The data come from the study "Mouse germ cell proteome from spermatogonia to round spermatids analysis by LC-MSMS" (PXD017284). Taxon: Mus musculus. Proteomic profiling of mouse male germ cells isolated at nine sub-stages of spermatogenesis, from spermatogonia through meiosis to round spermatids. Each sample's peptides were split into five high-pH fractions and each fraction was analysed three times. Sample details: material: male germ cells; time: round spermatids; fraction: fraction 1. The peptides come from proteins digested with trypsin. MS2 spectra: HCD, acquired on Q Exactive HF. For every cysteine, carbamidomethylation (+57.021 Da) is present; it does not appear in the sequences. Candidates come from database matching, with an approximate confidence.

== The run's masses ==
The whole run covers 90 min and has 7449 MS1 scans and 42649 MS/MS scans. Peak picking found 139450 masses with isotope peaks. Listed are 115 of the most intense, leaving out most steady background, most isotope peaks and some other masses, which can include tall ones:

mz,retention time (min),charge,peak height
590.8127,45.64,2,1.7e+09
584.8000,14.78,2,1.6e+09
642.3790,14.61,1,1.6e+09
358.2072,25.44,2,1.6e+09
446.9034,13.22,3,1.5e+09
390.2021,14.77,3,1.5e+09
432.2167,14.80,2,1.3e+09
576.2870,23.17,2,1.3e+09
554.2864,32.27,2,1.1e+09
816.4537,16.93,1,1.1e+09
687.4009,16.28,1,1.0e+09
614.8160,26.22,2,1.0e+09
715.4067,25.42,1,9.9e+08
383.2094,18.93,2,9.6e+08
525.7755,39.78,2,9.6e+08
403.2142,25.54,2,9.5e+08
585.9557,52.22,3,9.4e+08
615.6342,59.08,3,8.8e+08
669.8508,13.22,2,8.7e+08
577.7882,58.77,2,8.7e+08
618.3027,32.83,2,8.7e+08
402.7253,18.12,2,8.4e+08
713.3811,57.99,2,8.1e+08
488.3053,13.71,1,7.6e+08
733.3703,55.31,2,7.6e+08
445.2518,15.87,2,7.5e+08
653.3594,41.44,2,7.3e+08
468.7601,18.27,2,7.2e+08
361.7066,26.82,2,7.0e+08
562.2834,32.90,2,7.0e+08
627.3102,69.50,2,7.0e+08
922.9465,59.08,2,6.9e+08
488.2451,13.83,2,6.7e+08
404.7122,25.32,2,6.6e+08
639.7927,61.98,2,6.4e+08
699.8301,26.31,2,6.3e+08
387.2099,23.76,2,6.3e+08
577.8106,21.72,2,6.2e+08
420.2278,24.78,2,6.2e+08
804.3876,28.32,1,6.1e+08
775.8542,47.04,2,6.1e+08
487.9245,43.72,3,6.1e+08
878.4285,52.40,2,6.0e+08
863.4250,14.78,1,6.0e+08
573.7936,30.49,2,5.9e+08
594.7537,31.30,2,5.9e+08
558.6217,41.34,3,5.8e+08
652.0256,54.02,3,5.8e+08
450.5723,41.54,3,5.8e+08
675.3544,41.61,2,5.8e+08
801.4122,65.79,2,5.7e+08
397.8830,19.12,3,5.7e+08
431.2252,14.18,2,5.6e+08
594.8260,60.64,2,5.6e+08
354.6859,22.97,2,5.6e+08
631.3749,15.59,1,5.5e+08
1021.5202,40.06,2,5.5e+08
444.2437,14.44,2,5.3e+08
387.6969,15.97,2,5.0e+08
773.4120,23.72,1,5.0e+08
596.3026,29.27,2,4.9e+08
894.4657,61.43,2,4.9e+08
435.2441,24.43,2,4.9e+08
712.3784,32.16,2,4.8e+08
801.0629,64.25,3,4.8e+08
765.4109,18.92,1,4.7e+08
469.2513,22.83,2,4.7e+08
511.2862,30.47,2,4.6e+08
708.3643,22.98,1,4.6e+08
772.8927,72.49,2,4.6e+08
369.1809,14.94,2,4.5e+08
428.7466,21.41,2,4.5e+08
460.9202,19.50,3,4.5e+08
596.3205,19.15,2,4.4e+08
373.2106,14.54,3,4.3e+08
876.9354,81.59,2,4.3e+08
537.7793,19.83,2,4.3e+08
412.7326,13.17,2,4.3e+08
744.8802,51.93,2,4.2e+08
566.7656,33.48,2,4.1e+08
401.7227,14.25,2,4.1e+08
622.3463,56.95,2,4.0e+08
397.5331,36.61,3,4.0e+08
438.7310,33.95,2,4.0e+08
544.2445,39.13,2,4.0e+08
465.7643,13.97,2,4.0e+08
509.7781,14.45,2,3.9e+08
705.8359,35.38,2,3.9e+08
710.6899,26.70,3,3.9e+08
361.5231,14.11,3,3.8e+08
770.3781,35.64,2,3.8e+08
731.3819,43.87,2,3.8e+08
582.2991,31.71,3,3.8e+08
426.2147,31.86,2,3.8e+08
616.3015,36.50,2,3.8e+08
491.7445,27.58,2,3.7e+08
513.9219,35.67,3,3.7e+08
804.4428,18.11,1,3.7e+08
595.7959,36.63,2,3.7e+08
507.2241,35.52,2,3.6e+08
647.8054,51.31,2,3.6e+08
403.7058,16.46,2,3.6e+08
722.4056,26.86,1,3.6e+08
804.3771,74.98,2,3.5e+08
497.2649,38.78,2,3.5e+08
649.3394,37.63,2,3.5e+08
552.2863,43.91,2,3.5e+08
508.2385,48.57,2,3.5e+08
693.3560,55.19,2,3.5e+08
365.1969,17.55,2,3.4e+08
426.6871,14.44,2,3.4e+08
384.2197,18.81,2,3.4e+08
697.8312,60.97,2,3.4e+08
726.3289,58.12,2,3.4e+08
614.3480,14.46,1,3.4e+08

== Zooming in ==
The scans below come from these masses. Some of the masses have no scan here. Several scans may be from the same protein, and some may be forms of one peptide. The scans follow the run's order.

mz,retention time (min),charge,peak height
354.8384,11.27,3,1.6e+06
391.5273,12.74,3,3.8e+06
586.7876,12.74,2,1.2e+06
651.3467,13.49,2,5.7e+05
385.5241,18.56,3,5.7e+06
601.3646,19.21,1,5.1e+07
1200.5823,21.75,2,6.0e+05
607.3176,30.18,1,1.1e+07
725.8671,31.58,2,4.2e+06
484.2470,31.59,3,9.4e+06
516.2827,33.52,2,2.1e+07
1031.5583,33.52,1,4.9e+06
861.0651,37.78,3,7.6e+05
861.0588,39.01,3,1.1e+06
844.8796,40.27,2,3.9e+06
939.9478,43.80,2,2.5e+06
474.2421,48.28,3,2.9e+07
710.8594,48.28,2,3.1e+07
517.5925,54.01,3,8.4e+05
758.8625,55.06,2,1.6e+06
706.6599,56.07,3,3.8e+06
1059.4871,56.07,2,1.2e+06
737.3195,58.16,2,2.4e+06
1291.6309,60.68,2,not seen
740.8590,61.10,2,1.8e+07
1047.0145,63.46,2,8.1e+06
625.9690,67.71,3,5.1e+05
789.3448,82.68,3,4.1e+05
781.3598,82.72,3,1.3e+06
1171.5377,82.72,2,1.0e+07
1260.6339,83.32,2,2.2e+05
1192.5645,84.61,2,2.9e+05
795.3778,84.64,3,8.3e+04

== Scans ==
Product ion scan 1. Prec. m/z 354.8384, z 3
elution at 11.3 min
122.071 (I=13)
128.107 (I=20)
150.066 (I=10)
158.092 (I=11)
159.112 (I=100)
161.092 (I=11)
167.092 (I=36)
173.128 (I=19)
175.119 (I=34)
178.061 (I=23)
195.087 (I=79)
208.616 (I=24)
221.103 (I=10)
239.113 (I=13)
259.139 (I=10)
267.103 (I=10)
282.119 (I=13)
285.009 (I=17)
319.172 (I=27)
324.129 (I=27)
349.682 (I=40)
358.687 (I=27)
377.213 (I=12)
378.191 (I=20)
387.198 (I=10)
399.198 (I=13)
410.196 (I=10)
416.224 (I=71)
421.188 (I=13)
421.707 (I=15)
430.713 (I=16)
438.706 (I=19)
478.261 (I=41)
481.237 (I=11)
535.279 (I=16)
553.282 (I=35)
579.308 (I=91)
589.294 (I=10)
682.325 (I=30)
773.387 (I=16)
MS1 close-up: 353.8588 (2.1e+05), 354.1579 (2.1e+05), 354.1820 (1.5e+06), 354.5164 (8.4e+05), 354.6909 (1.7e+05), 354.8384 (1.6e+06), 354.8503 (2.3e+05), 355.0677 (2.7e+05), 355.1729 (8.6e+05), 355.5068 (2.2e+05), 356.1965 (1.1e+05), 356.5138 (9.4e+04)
Possible identities:
  SVGHEHPGSR - 99%
Interpreted peaks: 158.092 y1-NH3 | 159.112 a2 | 175.119 y1 | 208.616 y4^2+ | 319.172 y3 | 324.129 int(GHE) | 399.198 y4-NH3 | 410.196 y7^2+ | 416.224 y4 | 438.706 y8^2+ | 553.282 y5 | 682.325 y6

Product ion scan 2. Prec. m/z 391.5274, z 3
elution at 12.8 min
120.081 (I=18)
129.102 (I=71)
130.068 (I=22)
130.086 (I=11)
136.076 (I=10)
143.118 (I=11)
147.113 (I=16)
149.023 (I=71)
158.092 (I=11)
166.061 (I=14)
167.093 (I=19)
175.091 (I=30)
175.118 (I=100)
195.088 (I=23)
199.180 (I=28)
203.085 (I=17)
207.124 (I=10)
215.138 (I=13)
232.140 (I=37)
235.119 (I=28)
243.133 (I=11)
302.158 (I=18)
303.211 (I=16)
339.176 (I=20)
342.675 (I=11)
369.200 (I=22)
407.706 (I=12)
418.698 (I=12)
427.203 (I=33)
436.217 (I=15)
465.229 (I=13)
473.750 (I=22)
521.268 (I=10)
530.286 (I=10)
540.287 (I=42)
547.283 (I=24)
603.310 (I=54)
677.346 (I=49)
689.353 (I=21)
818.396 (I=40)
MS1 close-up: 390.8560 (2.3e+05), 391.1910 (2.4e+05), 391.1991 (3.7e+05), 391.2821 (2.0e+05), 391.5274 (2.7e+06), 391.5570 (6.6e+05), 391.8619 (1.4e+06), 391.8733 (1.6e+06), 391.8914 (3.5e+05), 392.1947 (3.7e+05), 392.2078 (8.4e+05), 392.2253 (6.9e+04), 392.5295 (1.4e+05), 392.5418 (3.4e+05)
Possible identities:
  MAVGHHIHDR - 99%
Interpreted peaks: 158.092 y1-NH3 | 175.091 a2 | 175.118 y1 | 203.085 b2 | 339.176 y5^2+ | 407.706 y6^2+ | 427.203 y3 | 436.217 y7^2+ | 521.268 y9^2+ | 540.287 y4 | 677.346 y5

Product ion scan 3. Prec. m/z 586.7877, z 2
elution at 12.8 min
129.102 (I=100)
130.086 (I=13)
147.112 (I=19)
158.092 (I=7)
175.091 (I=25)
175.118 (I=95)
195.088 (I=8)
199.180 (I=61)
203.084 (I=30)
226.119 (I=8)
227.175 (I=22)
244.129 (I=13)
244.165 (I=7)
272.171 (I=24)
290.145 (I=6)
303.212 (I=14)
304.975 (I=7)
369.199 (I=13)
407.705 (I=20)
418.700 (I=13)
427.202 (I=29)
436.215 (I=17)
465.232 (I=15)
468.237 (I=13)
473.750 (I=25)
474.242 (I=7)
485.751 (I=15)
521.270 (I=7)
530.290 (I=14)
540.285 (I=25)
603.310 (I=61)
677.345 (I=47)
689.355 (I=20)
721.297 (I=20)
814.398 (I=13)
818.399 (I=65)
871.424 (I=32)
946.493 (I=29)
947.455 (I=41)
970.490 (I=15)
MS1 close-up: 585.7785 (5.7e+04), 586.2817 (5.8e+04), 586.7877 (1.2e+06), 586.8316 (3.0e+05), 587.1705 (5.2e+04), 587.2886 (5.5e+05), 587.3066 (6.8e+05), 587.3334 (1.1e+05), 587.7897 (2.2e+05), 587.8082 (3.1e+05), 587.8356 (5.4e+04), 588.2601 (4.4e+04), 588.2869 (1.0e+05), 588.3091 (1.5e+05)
Same neutral mass as scan 2, in a different charge state and at about the same time. The peaks in common include that scan's b2, y1, y3, y4, y5, y6^2+, y7^2+ and y9^2+.
Possible identities:
  MAVGHHIHDR - 99%
Interpreted peaks: 158.092 y1-NH3 | 175.091 a2 | 175.118 y1 | 203.084 b2 | 290.145 y2 | 407.705 y6^2+ | 427.202 y3 | 436.215 y7^2+ | 485.751 y8^2+ | 521.270 y9^2+ | 540.285 y4 | 677.345 y5 | 814.398 y6 | 871.424 y7 | 970.490 y8

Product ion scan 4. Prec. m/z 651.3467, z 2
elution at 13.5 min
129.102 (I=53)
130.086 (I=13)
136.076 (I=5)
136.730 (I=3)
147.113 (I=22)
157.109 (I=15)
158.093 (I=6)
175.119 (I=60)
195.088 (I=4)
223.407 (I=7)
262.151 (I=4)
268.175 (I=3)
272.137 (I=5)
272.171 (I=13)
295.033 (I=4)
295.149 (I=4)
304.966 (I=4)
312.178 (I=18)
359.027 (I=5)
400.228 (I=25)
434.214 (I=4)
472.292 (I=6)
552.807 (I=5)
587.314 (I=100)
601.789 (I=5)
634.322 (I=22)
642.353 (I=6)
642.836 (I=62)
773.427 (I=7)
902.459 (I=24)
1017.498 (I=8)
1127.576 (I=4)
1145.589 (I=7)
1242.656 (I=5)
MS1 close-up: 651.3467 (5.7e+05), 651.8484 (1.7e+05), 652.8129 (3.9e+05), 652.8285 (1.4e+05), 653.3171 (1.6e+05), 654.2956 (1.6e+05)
Possible identities:
  RKDEIVNASNR - 99%
Interpreted peaks: 157.109 y1-H2O | 158.093 y1-NH3 | 175.119 y1 | 268.175 b2-NH3 | 272.137 y2-NH3 | 400.228 b3 | 642.353 b5 | 642.836 precursor-NH3^2+ | 773.427 y7 | 902.459 y8 | 1017.498 y9 | 1127.576 b10 | 1145.589 y10

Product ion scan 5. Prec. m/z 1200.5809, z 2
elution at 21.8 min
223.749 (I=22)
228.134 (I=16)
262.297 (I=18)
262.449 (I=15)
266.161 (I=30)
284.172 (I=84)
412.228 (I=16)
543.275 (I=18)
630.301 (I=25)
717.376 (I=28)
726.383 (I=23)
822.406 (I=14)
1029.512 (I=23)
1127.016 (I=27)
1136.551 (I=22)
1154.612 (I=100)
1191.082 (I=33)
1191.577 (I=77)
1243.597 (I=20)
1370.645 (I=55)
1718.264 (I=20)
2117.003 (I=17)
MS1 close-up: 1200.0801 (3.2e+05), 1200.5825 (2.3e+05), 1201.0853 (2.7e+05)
Possible identities:
  GTVQTEEKPREDSQLASMQHK as its M+1 isotope - 90%
Interpreted peaks: 228.134 int(VQ) | 266.161 y2-H2O | 284.172 y2 | 412.228 y3 | 543.275 y4 | 630.301 y5 | 1029.512 y9 | 1127.016 b20^2+ | 1191.082 precursor-H2O^2+ | 1191.577 precursor-NH3^2+ | 1370.645 b12

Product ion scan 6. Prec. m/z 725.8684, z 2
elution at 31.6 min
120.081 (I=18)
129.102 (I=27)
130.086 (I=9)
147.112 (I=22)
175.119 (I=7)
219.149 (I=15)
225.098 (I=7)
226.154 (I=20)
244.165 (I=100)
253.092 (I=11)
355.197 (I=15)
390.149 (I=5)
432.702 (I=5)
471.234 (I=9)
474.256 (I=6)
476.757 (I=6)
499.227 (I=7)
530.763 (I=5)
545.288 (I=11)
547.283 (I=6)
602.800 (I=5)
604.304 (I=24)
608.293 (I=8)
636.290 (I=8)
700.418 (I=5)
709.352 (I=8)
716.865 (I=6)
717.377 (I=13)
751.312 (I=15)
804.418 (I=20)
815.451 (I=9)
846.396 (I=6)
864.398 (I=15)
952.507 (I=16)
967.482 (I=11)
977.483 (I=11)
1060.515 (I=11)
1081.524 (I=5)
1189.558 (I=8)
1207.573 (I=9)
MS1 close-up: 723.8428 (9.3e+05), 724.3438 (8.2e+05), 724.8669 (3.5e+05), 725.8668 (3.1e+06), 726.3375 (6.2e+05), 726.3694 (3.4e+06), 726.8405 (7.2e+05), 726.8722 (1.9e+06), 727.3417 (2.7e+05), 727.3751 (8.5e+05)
Possible identities:
  FVDHHDLLTEPK - 99%
Interpreted peaks: 120.081 immonium F | 129.102 y1-H2O | 130.086 y1-NH3 | 147.112 y1 | 219.149 a2 | 225.098 int(DH-CO) | 226.154 y2-H2O | 244.165 y2 | 253.092 int(DH) | 355.197 y3-H2O | 390.149 int(DHH) | 432.702 b7^2+ | 471.234 a4 | 474.256 y4 | 476.757 y8^2+ | 499.227 b4 | 530.763 b9-H2O^2+ | 545.288 y9^2+ | 602.800 y10^2+ | 608.293 a5 | 636.290 b5 | 700.418 y6 | 716.865 precursor-H2O^2+ | 751.312 b6 | 815.451 y7 | 846.396 b7-H2O | 864.398 b7 | 952.507 y8 | 977.483 b8 | 1060.515 b9-H2O | 1189.558 b10-H2O | 1207.573 b10
Apparently also in the isolation window: EGPSNYSIGPTSSR, charge 2, m/z 726.34; its peaks: 175.119 y1 | 547.283 y5 | 604.304 y6 | 804.418 y8 | 967.482 y9 | 1081.524 y10

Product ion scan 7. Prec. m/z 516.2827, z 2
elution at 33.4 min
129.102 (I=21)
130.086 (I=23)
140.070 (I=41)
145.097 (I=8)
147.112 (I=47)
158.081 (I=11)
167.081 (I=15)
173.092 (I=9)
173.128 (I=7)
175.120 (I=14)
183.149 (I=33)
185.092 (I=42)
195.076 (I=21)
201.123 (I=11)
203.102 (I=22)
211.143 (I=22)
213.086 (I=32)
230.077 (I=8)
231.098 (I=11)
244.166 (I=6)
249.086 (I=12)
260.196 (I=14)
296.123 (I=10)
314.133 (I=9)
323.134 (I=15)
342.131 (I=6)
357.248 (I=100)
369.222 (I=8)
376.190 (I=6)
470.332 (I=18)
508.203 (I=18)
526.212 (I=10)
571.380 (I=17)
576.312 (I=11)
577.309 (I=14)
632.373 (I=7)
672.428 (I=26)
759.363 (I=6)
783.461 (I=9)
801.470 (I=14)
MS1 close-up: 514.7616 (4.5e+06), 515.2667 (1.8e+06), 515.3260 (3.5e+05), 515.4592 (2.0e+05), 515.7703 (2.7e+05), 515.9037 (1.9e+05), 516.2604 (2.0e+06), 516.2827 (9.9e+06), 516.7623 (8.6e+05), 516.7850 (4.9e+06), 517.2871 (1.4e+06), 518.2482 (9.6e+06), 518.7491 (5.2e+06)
Possible identities:
  ETETTLPIK - 99%
Interpreted peaks: 129.102 y1-H2O | 130.086 y1-NH3 | 147.112 y1 | 183.149 int(LP-CO) | 203.102 a2 | 211.143 int(LP) | 213.086 b2-H2O | 231.098 b2 | 260.196 y2 | 342.131 b3-H2O | 357.248 y3 | 470.332 y4 | 571.380 y5 | 672.428 y6 | 783.461 y7-H2O | 801.470 y7

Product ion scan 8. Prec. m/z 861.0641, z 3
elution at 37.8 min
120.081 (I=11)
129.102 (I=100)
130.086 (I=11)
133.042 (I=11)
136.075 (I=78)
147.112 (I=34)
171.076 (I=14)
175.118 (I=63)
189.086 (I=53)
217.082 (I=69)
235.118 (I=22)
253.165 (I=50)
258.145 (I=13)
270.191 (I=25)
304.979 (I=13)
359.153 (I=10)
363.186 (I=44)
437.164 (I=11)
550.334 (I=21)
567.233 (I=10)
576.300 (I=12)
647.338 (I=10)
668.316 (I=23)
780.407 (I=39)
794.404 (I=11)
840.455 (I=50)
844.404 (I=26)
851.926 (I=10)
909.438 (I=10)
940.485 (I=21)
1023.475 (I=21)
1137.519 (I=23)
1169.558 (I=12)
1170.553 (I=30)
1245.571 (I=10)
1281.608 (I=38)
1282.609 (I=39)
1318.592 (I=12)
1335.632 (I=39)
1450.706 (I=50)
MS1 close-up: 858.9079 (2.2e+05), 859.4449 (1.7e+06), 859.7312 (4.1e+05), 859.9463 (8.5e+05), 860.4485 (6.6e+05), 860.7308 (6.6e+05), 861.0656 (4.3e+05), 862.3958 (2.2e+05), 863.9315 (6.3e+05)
Possible identities:
  SEYGLKPHTACPTNNDFANVSEK as its M+2 isotope - 99%
Interpreted peaks: 120.081 immonium F | 129.102 y1-H2O | 130.086 y1-NH3 | 133.042 immonium C(cam) | 136.075 immonium Y | 147.112 y1 | 189.086 a2 | 217.082 b2 | 235.118 int(PH) | 258.145 y2-H2O | 363.186 y3 | 437.164 b4 | 567.233 int(PHTAC) | 576.300 y5 | 647.338 y6 | 668.316 y12^2+ | 794.404 y7 | 909.438 y8 | 1023.475 y9 | 1137.519 y10 | 1318.592 y12-NH3 | 1335.632 y12

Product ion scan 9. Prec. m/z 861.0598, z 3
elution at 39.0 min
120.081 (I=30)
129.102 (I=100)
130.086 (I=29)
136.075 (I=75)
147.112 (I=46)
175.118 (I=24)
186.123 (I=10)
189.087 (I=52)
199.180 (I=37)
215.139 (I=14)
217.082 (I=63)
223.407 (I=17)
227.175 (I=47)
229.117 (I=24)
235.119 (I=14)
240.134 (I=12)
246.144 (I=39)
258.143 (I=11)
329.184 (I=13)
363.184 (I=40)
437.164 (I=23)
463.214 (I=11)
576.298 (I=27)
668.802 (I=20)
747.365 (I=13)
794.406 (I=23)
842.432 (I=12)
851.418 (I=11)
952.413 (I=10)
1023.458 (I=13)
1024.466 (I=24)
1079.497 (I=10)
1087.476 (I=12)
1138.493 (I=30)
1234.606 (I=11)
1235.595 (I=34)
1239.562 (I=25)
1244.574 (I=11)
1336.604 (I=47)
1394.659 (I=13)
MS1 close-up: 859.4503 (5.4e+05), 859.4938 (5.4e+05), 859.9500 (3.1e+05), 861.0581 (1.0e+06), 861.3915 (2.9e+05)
Possible identities:
  SEYGLKPHTACPTN(+0.98)NDFANVSEK as its M+1 isotope - 50%
  SEYGLKPHTACPTNN(+0.98)DFANVSEK as its M+1 isotope - 40%
Interpreted peaks (first sequence): 120.081 immonium F | 129.102 y1-H2O | 130.086 y1-NH3 | 136.075 immonium Y | 147.112 y1 | 189.087 a2 | 217.082 b2 | 235.119 int(PH) | 258.143 y2-H2O | 363.184 y3 | 437.164 b4 | 576.298 y5 | 668.802 y12^2+ | 794.406 y7 | 1023.458 y9 | 1024.466 y9 M+1 | 1138.493 y10 | 1239.562 y11 | 1244.574 b11 | 1336.604 y12

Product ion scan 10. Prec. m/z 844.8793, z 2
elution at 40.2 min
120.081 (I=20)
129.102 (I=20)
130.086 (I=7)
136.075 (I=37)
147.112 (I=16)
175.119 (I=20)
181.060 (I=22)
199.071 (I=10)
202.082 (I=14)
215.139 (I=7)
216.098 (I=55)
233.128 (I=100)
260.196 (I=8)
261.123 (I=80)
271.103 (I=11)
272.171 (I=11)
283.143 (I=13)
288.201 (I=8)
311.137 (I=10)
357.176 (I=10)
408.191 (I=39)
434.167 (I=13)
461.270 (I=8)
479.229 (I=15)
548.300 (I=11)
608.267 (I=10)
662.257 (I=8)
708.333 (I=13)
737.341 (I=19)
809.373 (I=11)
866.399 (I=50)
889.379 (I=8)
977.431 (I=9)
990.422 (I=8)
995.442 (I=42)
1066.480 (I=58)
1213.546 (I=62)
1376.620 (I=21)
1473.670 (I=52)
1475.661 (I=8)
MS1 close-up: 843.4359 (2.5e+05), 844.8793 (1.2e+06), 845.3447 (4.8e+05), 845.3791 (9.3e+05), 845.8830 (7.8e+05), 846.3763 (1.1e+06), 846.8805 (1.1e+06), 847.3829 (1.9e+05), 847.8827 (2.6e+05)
Possible identities:
  SQPYFAEGTCSSNLK - 99%
Interpreted peaks: 120.081 immonium F | 129.102 y1-H2O | 130.086 y1-NH3 | 136.075 immonium Y | 147.112 y1 | 199.071 b2-NH3 | 202.082 int(SN) | 216.098 b2 | 233.128 int(PY-CO) | 260.196 y2 | 261.123 int(PY) | 283.143 int(YF-CO) | 311.137 int(YF) | 408.191 int(PYF) | 461.270 y4 | 479.229 int(PYFA) | 548.300 y5 | 608.267 int(PYFAE) | 708.333 y6 | 737.341 y13^2+ | 809.373 y7 | 866.399 y8 | 977.431 y9-H2O | 995.442 y9 | 1066.480 y10 | 1213.546 y11 | 1376.620 y12 | 1473.670 y13

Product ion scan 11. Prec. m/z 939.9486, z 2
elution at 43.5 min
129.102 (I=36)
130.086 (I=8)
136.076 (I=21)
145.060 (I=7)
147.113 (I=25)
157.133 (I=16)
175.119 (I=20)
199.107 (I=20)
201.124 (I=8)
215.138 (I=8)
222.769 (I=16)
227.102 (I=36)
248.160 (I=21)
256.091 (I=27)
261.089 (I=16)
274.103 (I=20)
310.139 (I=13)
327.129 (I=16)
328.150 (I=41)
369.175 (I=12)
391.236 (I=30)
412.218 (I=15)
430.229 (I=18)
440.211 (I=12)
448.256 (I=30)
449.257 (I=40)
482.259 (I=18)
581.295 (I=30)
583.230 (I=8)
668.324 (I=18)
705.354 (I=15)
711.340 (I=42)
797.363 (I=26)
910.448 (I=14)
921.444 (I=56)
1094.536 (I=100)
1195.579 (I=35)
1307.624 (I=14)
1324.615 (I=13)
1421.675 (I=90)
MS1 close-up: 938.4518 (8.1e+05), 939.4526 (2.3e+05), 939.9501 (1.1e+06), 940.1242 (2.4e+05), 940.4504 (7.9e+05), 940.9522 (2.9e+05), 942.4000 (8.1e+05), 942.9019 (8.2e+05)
Possible identities:
  LAN(+0.98)GTPETPTVEADAYTK - 95%
Interpreted peaks: 129.102 y1-H2O | 130.086 y1-NH3 | 136.076 immonium Y | 147.113 y1 | 157.133 a2 | 199.107 int(TP) | 201.124 int(TV) | 227.102 int(PE) | 248.160 y2 | 256.091 int(N(+0.98)GT-H2O) | 274.103 int(N(+0.98)GT) | 310.139 int(TPE-H2O) | 328.150 int(TPE) | 440.211 b5-H2O | 482.259 y4 | 668.324 y6 | 711.340 y13^2+ | 797.363 y7 | 1094.536 y10 | 1195.579 y11 | 1324.615 y12 | 1421.675 y13

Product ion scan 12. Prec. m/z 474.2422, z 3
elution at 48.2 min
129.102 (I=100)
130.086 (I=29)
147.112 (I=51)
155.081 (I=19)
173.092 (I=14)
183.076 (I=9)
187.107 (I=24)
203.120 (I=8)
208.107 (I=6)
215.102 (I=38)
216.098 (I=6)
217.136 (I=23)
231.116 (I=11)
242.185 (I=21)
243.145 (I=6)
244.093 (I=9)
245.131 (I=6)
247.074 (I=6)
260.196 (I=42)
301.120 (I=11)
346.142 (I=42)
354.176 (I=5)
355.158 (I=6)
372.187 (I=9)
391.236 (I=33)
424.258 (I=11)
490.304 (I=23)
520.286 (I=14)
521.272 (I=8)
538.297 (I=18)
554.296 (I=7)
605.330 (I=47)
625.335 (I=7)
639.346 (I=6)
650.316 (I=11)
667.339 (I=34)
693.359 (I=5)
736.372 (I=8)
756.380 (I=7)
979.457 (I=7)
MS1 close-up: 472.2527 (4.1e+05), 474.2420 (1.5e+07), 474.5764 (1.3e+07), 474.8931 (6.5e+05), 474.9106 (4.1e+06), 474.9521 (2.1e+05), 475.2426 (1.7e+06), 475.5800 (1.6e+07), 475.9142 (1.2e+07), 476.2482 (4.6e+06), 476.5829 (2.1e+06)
Possible identities:
  EALKNEMDVMIK - 99%
Interpreted peaks: 129.102 y1-H2O | 130.086 y1-NH3 | 147.112 y1 | 173.092 a2 | 183.076 b2-H2O | 187.107 int(DV-CO) | 203.120 int(VM-CO) | 215.102 int(DV) | 216.098 int(NE-CO) | 217.136 int(MI-CO) | 231.116 int(VM) | 242.185 y2-H2O | 243.145 int(KN) | 244.093 int(NE) | 245.131 int(MI) | 247.074 int(MD) | 260.196 y2 | 346.142 int(MDV) | 354.176 int(KNE-H2O) | 372.187 int(KNE) | 391.236 y3 | 424.258 b4-H2O | 490.304 y4 | 538.297 b5-H2O | 605.330 y5 | 667.339 b6-H2O | 736.372 y6 | 979.457 y8

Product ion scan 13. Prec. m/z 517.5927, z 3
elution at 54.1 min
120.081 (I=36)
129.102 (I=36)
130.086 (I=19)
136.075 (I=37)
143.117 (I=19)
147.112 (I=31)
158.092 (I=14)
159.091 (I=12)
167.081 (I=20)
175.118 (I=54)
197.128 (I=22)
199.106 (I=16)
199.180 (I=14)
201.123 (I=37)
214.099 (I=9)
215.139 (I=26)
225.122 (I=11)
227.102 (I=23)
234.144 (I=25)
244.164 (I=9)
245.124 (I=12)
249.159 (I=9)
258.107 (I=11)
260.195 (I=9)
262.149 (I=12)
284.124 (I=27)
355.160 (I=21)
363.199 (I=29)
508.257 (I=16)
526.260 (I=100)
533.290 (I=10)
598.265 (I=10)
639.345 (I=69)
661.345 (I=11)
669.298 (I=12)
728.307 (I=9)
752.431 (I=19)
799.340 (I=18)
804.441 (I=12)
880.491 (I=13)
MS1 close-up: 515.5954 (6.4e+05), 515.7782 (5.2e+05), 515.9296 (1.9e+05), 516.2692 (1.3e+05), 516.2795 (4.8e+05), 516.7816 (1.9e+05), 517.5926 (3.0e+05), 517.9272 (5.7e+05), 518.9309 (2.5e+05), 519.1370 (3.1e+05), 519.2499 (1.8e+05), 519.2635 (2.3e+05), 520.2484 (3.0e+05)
Possible identities:
  ELSDPEGAIIYTSR - 99%
Interpreted peaks: 136.075 immonium Y | 158.092 y1-NH3 | 175.118 y1 | 199.106 int(PE-CO) | 201.123 int(LS) | 215.139 a2 | 225.122 b2-H2O | 227.102 int(PE) | 245.124 y2-NH3 | 258.107 int(EGA) | 262.149 y2 | 284.124 int(PEG) | 355.160 int(PEGA) | 363.199 y3 | 508.257 y4-H2O | 526.260 y4 | 639.345 y5 | 728.307 b7 | 752.431 y6 | 799.340 b8 | 880.491 y8

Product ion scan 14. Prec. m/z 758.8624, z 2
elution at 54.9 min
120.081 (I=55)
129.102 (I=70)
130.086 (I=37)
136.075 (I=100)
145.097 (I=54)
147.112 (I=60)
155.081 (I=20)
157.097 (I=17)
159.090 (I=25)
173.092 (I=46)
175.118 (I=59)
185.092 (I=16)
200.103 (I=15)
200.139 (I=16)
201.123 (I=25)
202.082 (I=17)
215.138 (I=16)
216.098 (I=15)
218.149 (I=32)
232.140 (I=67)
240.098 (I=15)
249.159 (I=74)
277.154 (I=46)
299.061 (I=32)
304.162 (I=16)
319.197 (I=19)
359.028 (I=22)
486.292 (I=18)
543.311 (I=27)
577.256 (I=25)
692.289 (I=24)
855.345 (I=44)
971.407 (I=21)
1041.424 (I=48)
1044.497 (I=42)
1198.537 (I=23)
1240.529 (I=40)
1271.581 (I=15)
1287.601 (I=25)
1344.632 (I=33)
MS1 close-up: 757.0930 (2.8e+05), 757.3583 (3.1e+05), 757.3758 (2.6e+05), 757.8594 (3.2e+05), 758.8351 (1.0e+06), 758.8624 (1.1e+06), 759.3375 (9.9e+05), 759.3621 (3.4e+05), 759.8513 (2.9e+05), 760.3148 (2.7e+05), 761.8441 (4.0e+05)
Possible identities:
  TASNVEEAFINTAK with a sodium ion in place of a proton (+21.982 Da); the site is not settled - 40%
Interpreted peaks: 120.081 immonium F | 129.102 y1-H2O | 130.086 y1-NH3 | 145.097 a2 | 147.112 y1 | 155.081 b2-H2O | 173.092 b2 | 200.139 y2-H2O | 201.123 y2-NH3 | 218.149 y2 | 319.197 y3 | 971.407 b9 | 1044.497 y9 | 1198.537 b11 | 1344.632 y12

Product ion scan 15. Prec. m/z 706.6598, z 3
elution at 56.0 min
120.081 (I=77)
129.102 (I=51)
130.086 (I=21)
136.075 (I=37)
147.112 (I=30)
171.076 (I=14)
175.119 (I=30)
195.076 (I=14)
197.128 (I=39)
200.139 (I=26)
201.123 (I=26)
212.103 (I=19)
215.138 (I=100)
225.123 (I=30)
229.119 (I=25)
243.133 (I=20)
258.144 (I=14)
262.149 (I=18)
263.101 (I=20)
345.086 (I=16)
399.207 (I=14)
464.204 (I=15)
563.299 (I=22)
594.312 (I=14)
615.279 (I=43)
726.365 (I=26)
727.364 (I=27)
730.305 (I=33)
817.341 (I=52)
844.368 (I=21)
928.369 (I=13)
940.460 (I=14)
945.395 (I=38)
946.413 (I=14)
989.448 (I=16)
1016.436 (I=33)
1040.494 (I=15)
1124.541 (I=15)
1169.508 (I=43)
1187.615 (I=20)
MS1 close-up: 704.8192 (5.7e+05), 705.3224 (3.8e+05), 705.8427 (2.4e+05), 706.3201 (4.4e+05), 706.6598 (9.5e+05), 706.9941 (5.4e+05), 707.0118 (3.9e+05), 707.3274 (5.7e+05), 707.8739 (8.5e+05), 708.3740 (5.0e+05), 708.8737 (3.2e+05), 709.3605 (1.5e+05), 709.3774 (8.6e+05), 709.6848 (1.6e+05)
Possible identities:
  NPSTVEVFDLAQSN(+0.98)SEHSR - 99%
Interpreted peaks: 120.081 immonium F | 175.119 y1 | 195.076 b2-NH3 | 212.103 b2 | 262.149 y2 | 399.207 y3 | 464.204 y8-H2O^2+ | 615.279 y5 | 727.364 b7 | 730.305 y6 | 817.341 y7 | 928.369 y8-NH3 | 945.395 y8 | 989.448 b9 | 1016.436 y9

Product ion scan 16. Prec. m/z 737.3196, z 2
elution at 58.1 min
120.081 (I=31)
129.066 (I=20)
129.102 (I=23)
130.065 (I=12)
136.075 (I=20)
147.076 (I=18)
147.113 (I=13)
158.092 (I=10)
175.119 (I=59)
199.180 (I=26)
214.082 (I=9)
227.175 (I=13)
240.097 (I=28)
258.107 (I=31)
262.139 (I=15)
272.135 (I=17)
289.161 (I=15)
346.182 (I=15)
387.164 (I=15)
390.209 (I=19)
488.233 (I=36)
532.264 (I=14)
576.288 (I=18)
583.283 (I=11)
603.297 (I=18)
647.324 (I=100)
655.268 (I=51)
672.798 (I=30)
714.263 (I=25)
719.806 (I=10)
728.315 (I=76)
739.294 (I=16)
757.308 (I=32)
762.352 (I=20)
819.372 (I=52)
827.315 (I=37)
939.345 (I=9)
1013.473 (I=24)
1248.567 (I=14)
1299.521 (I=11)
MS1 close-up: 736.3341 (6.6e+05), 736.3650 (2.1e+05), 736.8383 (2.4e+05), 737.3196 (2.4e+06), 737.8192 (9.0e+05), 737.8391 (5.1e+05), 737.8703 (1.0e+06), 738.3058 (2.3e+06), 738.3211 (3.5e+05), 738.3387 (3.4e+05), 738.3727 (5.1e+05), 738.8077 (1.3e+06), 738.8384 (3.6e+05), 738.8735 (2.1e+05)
Possible identities: not identified

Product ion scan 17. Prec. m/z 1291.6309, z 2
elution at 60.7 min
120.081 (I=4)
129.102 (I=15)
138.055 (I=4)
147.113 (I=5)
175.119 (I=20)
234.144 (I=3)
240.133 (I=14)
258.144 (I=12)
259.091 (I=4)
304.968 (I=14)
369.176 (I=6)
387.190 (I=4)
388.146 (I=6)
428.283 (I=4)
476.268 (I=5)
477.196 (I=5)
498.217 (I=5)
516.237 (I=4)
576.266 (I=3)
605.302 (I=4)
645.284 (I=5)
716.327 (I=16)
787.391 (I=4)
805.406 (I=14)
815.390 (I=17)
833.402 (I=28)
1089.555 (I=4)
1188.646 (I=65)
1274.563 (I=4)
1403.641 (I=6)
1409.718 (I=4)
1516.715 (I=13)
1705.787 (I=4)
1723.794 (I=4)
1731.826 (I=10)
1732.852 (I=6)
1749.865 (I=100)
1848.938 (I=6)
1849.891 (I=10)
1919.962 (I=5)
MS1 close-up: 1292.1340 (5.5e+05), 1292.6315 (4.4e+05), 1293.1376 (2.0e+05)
Possible identities:
  EKEEFAVPENSSVQQFKEEISK - 99%
Interpreted peaks: 120.081 immonium F | 129.102 y1-H2O | 147.113 y1 | 234.144 y2 | 240.133 b2-H2O | 258.144 b2 | 259.091 int(EE) | 369.176 b3-H2O | 387.190 b3 | 476.268 y4 | 477.196 int(EEFA) | 498.217 b4-H2O | 516.237 b4 | 605.302 y5 | 645.284 b5-H2O | 716.327 b6-H2O | 805.406 a7 | 815.390 b7-H2O | 833.402 b7 | 1089.555 y19-H2O^2+ | 1409.718 y12 | 1731.826 y15-H2O | 1732.852 y15-NH3 | 1749.865 y15 | 1848.938 y16 | 1849.891 b16 | 1919.962 y17

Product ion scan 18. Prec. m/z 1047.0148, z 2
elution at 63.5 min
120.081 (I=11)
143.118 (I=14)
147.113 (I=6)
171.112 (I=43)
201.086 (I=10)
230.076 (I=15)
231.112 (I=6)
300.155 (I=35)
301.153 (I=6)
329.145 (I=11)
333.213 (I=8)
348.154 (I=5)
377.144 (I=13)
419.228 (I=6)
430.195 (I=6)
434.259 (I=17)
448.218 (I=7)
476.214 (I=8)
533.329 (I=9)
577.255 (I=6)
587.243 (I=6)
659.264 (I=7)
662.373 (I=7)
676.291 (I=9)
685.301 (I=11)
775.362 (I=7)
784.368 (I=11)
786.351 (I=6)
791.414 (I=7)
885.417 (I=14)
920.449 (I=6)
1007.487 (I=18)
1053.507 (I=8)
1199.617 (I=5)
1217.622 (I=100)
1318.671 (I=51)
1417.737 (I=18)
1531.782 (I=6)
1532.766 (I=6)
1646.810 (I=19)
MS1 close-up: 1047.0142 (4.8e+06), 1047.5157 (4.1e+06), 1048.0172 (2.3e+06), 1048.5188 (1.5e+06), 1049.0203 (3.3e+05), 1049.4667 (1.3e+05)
Possible identities:
  VAEFNN(+0.98)VTPLSEEEVTSVK - 55%
  VAEFN(+0.98)NVTPLSEEEVTSVK - 40%
Interpreted peaks (first sequence): 120.081 immonium F | 143.118 a2 | 147.113 y1 | 171.112 b2 | 201.086 int(AE) | 230.076 int(NN(+0.98)) | 300.155 b3 | 329.145 int(NN(+0.98)V) | 333.213 y3 | 348.154 int(AEF) | 377.144 int(FNN(+0.98)) | 430.195 int(NN(+0.98)VT) | 434.259 y4 | 476.214 int(FNN(+0.98)V) | 533.329 y5 | 659.264 b6-NH3 | 662.373 y6 | 676.291 b6 | 685.301 int(PLSEEE) | 775.362 b7 | 791.414 y7 | 920.449 y8 | 1007.487 y9 | 1199.617 y11-H2O | 1217.622 y11 | 1318.671 y12 | 1417.737 y13 | 1532.766 y14 | 1646.810 y15

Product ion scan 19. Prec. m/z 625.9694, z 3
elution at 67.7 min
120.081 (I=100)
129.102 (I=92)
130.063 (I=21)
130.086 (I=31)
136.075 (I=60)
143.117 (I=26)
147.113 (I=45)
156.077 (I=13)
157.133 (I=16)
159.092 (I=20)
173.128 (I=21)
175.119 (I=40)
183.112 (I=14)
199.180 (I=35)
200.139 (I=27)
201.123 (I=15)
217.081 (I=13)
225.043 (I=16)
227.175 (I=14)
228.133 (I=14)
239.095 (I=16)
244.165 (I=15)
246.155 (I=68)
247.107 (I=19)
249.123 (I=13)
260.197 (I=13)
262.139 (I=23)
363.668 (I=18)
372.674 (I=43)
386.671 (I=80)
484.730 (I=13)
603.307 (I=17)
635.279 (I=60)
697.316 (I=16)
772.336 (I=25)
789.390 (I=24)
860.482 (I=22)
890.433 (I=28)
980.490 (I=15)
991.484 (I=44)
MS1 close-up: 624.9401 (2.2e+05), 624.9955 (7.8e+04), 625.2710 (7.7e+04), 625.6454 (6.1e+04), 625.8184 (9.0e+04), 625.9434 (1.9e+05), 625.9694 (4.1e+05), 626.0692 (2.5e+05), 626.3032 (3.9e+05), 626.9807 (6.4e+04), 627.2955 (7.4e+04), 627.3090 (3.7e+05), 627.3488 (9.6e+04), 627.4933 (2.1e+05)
Possible identities:
  RDTFN(+0.98)HLTTWLEDAR - 90%
Interpreted peaks: 120.081 immonium F | 159.092 immonium W | 175.119 y1 | 217.081 int(DT) | 246.155 y2 | 249.123 int(TF) | 386.671 b6^2+ | 484.730 b8-H2O^2+ | 603.307 y5 | 635.279 b5 | 772.336 b6 | 789.390 y6 | 890.433 y7 | 991.484 y8

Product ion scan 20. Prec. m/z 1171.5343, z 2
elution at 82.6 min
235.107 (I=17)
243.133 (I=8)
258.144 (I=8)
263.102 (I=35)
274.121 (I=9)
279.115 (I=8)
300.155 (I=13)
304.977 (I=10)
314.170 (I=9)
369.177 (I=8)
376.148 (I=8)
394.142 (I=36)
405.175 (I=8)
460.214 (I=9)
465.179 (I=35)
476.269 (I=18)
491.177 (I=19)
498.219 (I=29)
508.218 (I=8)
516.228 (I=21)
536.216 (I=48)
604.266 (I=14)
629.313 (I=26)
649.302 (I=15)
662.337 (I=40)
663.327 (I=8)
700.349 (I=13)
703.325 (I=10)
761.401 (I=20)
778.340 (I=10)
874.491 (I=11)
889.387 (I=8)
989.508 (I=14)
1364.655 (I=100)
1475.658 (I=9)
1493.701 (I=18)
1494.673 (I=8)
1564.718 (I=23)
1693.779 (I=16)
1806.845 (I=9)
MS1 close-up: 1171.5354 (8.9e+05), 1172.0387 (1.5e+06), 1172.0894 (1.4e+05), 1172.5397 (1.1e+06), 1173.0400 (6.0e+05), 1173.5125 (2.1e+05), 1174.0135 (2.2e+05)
Possible identities:
  DFMAALEAEPYDDIVGETVEK - 99%
Interpreted peaks: 235.107 a2 | 243.133 int(LE) | 258.144 y2-H2O | 263.102 b2 | 274.121 int(MAA) | 279.115 int(FM) | 314.170 int(ALE) | 376.148 int(PYD) | 394.142 b3 | 465.179 b4 | 476.269 y4 | 491.177 int(PYDD) | 508.218 a5 | 536.216 b5 | 649.302 b6 | 662.337 y6 | 703.325 int(PYDDIV) | 761.401 y7 | 778.340 b7 | 874.491 y8 | 989.508 y9 | 1364.655 y12 | 1493.701 y13 | 1564.718 y14 | 1693.779 y15 | 1806.845 y16

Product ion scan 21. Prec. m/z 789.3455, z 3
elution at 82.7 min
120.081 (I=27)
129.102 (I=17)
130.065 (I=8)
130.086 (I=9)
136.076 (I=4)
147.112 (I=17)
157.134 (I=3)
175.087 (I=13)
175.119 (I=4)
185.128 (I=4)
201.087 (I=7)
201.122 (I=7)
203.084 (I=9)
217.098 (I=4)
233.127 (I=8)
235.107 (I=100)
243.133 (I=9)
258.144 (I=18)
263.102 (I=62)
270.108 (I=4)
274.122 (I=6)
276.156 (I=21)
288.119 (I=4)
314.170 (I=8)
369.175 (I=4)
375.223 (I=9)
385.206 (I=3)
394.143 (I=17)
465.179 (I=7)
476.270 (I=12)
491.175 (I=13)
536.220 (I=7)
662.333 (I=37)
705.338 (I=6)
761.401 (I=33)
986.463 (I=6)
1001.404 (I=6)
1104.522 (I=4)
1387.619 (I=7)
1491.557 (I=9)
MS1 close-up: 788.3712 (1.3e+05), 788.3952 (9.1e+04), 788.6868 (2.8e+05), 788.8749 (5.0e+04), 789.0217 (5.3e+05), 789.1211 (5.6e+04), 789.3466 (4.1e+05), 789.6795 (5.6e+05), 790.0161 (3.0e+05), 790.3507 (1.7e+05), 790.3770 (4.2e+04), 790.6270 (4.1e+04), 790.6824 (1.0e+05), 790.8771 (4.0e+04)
Compared with scan 20, this peptide measures about 23.96 Da heavier. Recurring here: that scan's b2, b3, b4, b5, y4, y6 and y7.
Possible identities:
  DFMAALEAEPYDDIVGETVEK, carrying an aluminium ion in place of three protons (+23.958 Da) at an undetermined site - 90%
Interpreted peaks: 120.081 immonium F | 129.102 y1-H2O | 130.086 y1-NH3 | 136.076 immonium Y | 147.112 y1 | 157.134 int(AL-CO) | 185.128 int(AL) | 201.087 int(AE) | 201.122 int(TV) | 203.084 int(MA) | 235.107 a2 | 258.144 y2-H2O | 263.102 b2 | 270.108 int(GET-H2O) | 274.122 int(MAA) | 276.156 y2 | 288.119 int(GET) | 375.223 y3 | 385.206 int(DIVG) | 394.143 b3 | 465.179 b4 | 476.270 y4 | 491.175 int(PYDD) | 536.220 b5 | 662.333 y6 | 761.401 y7

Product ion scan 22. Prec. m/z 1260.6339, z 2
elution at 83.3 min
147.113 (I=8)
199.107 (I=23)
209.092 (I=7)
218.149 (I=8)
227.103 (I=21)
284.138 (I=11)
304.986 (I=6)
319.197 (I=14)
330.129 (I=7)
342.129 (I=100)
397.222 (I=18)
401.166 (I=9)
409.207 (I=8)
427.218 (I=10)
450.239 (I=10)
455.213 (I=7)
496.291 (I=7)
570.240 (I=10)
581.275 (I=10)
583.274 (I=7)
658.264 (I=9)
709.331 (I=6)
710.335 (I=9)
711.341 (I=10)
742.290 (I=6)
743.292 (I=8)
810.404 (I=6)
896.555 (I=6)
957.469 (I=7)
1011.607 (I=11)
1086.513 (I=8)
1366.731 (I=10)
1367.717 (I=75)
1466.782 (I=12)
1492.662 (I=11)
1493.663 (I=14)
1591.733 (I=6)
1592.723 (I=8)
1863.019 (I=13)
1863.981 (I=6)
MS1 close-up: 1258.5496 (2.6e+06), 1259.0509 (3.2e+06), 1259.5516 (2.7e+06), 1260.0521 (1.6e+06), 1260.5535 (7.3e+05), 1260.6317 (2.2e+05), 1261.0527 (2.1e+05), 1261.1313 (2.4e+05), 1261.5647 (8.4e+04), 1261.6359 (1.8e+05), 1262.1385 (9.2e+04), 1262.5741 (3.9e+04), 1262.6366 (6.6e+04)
Possible identities:
  DDVAQEPWLVPGSN(+0.98)DLLLEVGPR - 80%
Interpreted peaks: 330.129 b3 | 397.222 int(PWL) | 401.166 b4 | 496.291 int(PWLV) | 658.264 b6 | 896.555 y8 | 1367.717 y13 | 1466.782 y14 | 1492.662 b14-NH3 | 1493.663 b14-NH3 M+1

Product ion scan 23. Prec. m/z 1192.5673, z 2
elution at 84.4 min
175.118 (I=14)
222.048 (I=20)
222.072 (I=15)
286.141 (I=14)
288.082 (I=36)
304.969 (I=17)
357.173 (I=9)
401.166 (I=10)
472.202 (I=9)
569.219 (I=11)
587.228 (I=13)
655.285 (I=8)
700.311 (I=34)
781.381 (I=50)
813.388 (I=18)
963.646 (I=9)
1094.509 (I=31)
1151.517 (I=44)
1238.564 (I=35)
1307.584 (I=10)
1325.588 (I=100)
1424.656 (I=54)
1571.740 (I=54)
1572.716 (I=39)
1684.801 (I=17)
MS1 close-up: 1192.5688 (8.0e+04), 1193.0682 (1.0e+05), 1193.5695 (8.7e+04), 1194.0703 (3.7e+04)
Possible identities:
  DDGLADLLFVSSGPTN(+0.98)ASAFTER - 98%
Interpreted peaks: 175.118 y1 | 286.141 int(DGL) | 288.082 b3 | 357.173 int(DGLA) | 401.166 b4 | 472.202 b5 | 569.219 b6-H2O | 587.228 b6 | 700.311 b7 | 781.381 y7 | 813.388 b8 | 1094.509 y10 | 1151.517 y11 | 1238.564 y12 | 1307.584 y13-H2O | 1325.588 y13 | 1424.656 y14 | 1571.740 y15 | 1684.801 y16

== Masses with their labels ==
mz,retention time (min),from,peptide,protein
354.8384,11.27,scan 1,SVGHEHPGSR,Mlf1
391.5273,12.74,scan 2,MAVGHHIHDR,Mlf1
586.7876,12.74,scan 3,MAVGHHIHDR,Mlf1
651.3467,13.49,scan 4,RKDEIVNASNR,Meioc
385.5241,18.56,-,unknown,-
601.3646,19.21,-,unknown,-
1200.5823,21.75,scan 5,GTVQTEEKPREDSQLASMQHK as its M+1 isotope,Map4
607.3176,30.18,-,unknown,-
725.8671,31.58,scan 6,FVDHHDLLTEPK,Meioc
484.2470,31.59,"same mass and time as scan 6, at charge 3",FVDHHDLLTEPK,Meioc
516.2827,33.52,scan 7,ETETTLPIK,Map4
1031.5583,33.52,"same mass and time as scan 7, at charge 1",ETETTLPIK,Map4
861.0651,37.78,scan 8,SEYGLKPHTACPTNNDFANVSEK as its M+2 isotope,Meioc
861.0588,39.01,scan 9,SEYGLKPHTACPTN(+0.98)NDFANVSEK as its M+1 isotope (uncertain),Meioc
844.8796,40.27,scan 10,SQPYFAEGTCSSNLK,Meioc
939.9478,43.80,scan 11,LAN(+0.98)GTPETPTVEADAYTK,Meioc
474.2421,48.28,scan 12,EALKNEMDVMIK,Impa1
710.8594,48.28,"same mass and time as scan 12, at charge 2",EALKNEMDVMIK,Impa1
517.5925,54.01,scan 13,ELSDPEGAIIYTSR,Pfas
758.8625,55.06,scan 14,TASNVEEAFINTAK + a sodium ion in place of a proton (+21.982 Da) (site open) (only a guess),"Rab2a, if the peptide is right"
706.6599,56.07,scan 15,NPSTVEVFDLAQSN(+0.98)SEHSR,Pfas
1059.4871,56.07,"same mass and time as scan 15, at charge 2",NPSTVEVFDLAQSN(+0.98)SEHSR,Pfas
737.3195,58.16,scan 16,unknown,-
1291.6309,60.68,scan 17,EKEEFAVPENSSVQQFKEEISK,Ubqln1
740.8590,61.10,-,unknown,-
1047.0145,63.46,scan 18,VAEFNN(+0.98)VTPLSEEEVTSVK (site uncertain),Map4
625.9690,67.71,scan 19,RDTFN(+0.98)HLTTWLEDAR,Rab2a
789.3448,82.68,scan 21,"DFMAALEAEPYDDIVGETVEK, carrying an aluminium ion in place of three protons (+23.958 Da) at an undetermined site",Map4
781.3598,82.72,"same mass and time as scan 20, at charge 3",DFMAALEAEPYDDIVGETVEK,Map4
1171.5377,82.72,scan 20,DFMAALEAEPYDDIVGETVEK,Map4
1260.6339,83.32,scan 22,DDVAQEPWLVPGSN(+0.98)DLLLEVGPR (uncertain),"Pfas, if the peptide is right"
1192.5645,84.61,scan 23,DDGLADLLFVSSGPTN(+0.98)ASAFTER,Map4
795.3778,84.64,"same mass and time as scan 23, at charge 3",DDGLADLLFVSSGPTN(+0.98)ASAFTER,Map4

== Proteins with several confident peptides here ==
- Scans 1, 2 and 3: 2 peptides of Myeloid leukemia factor 1 (Mlf1, Q9QWV4). These scans cover residues 154-163 and 219-228 of its 267 residues.
- Scans 4, 6, 8, 9, 10 and 11: 5 peptides of Meiosis-specific coiled-coil domain-containing protein MEIOC (Meioc, A2AG06). These scans cover residues 153-167, 177-188, 358-375, 425-447 and 867-877 of its 965 residues.
- Scans 5, 7, 18, 20, 21 and 23: 5 peptides of Microtubule-associated protein 4 (Map4, P27546). These scans cover residues 24-44, 146-168, 348-356, 496-514 and 567-587 of its 1125 residues.
- Scans 13 and 15: 2 peptides of Phosphoribosylformylglycinamidine synthase (Pfas, Q5SUR0). These scans cover residues 213-231 and 528-541 of its 1337 residues. Scan 22 may belong here too.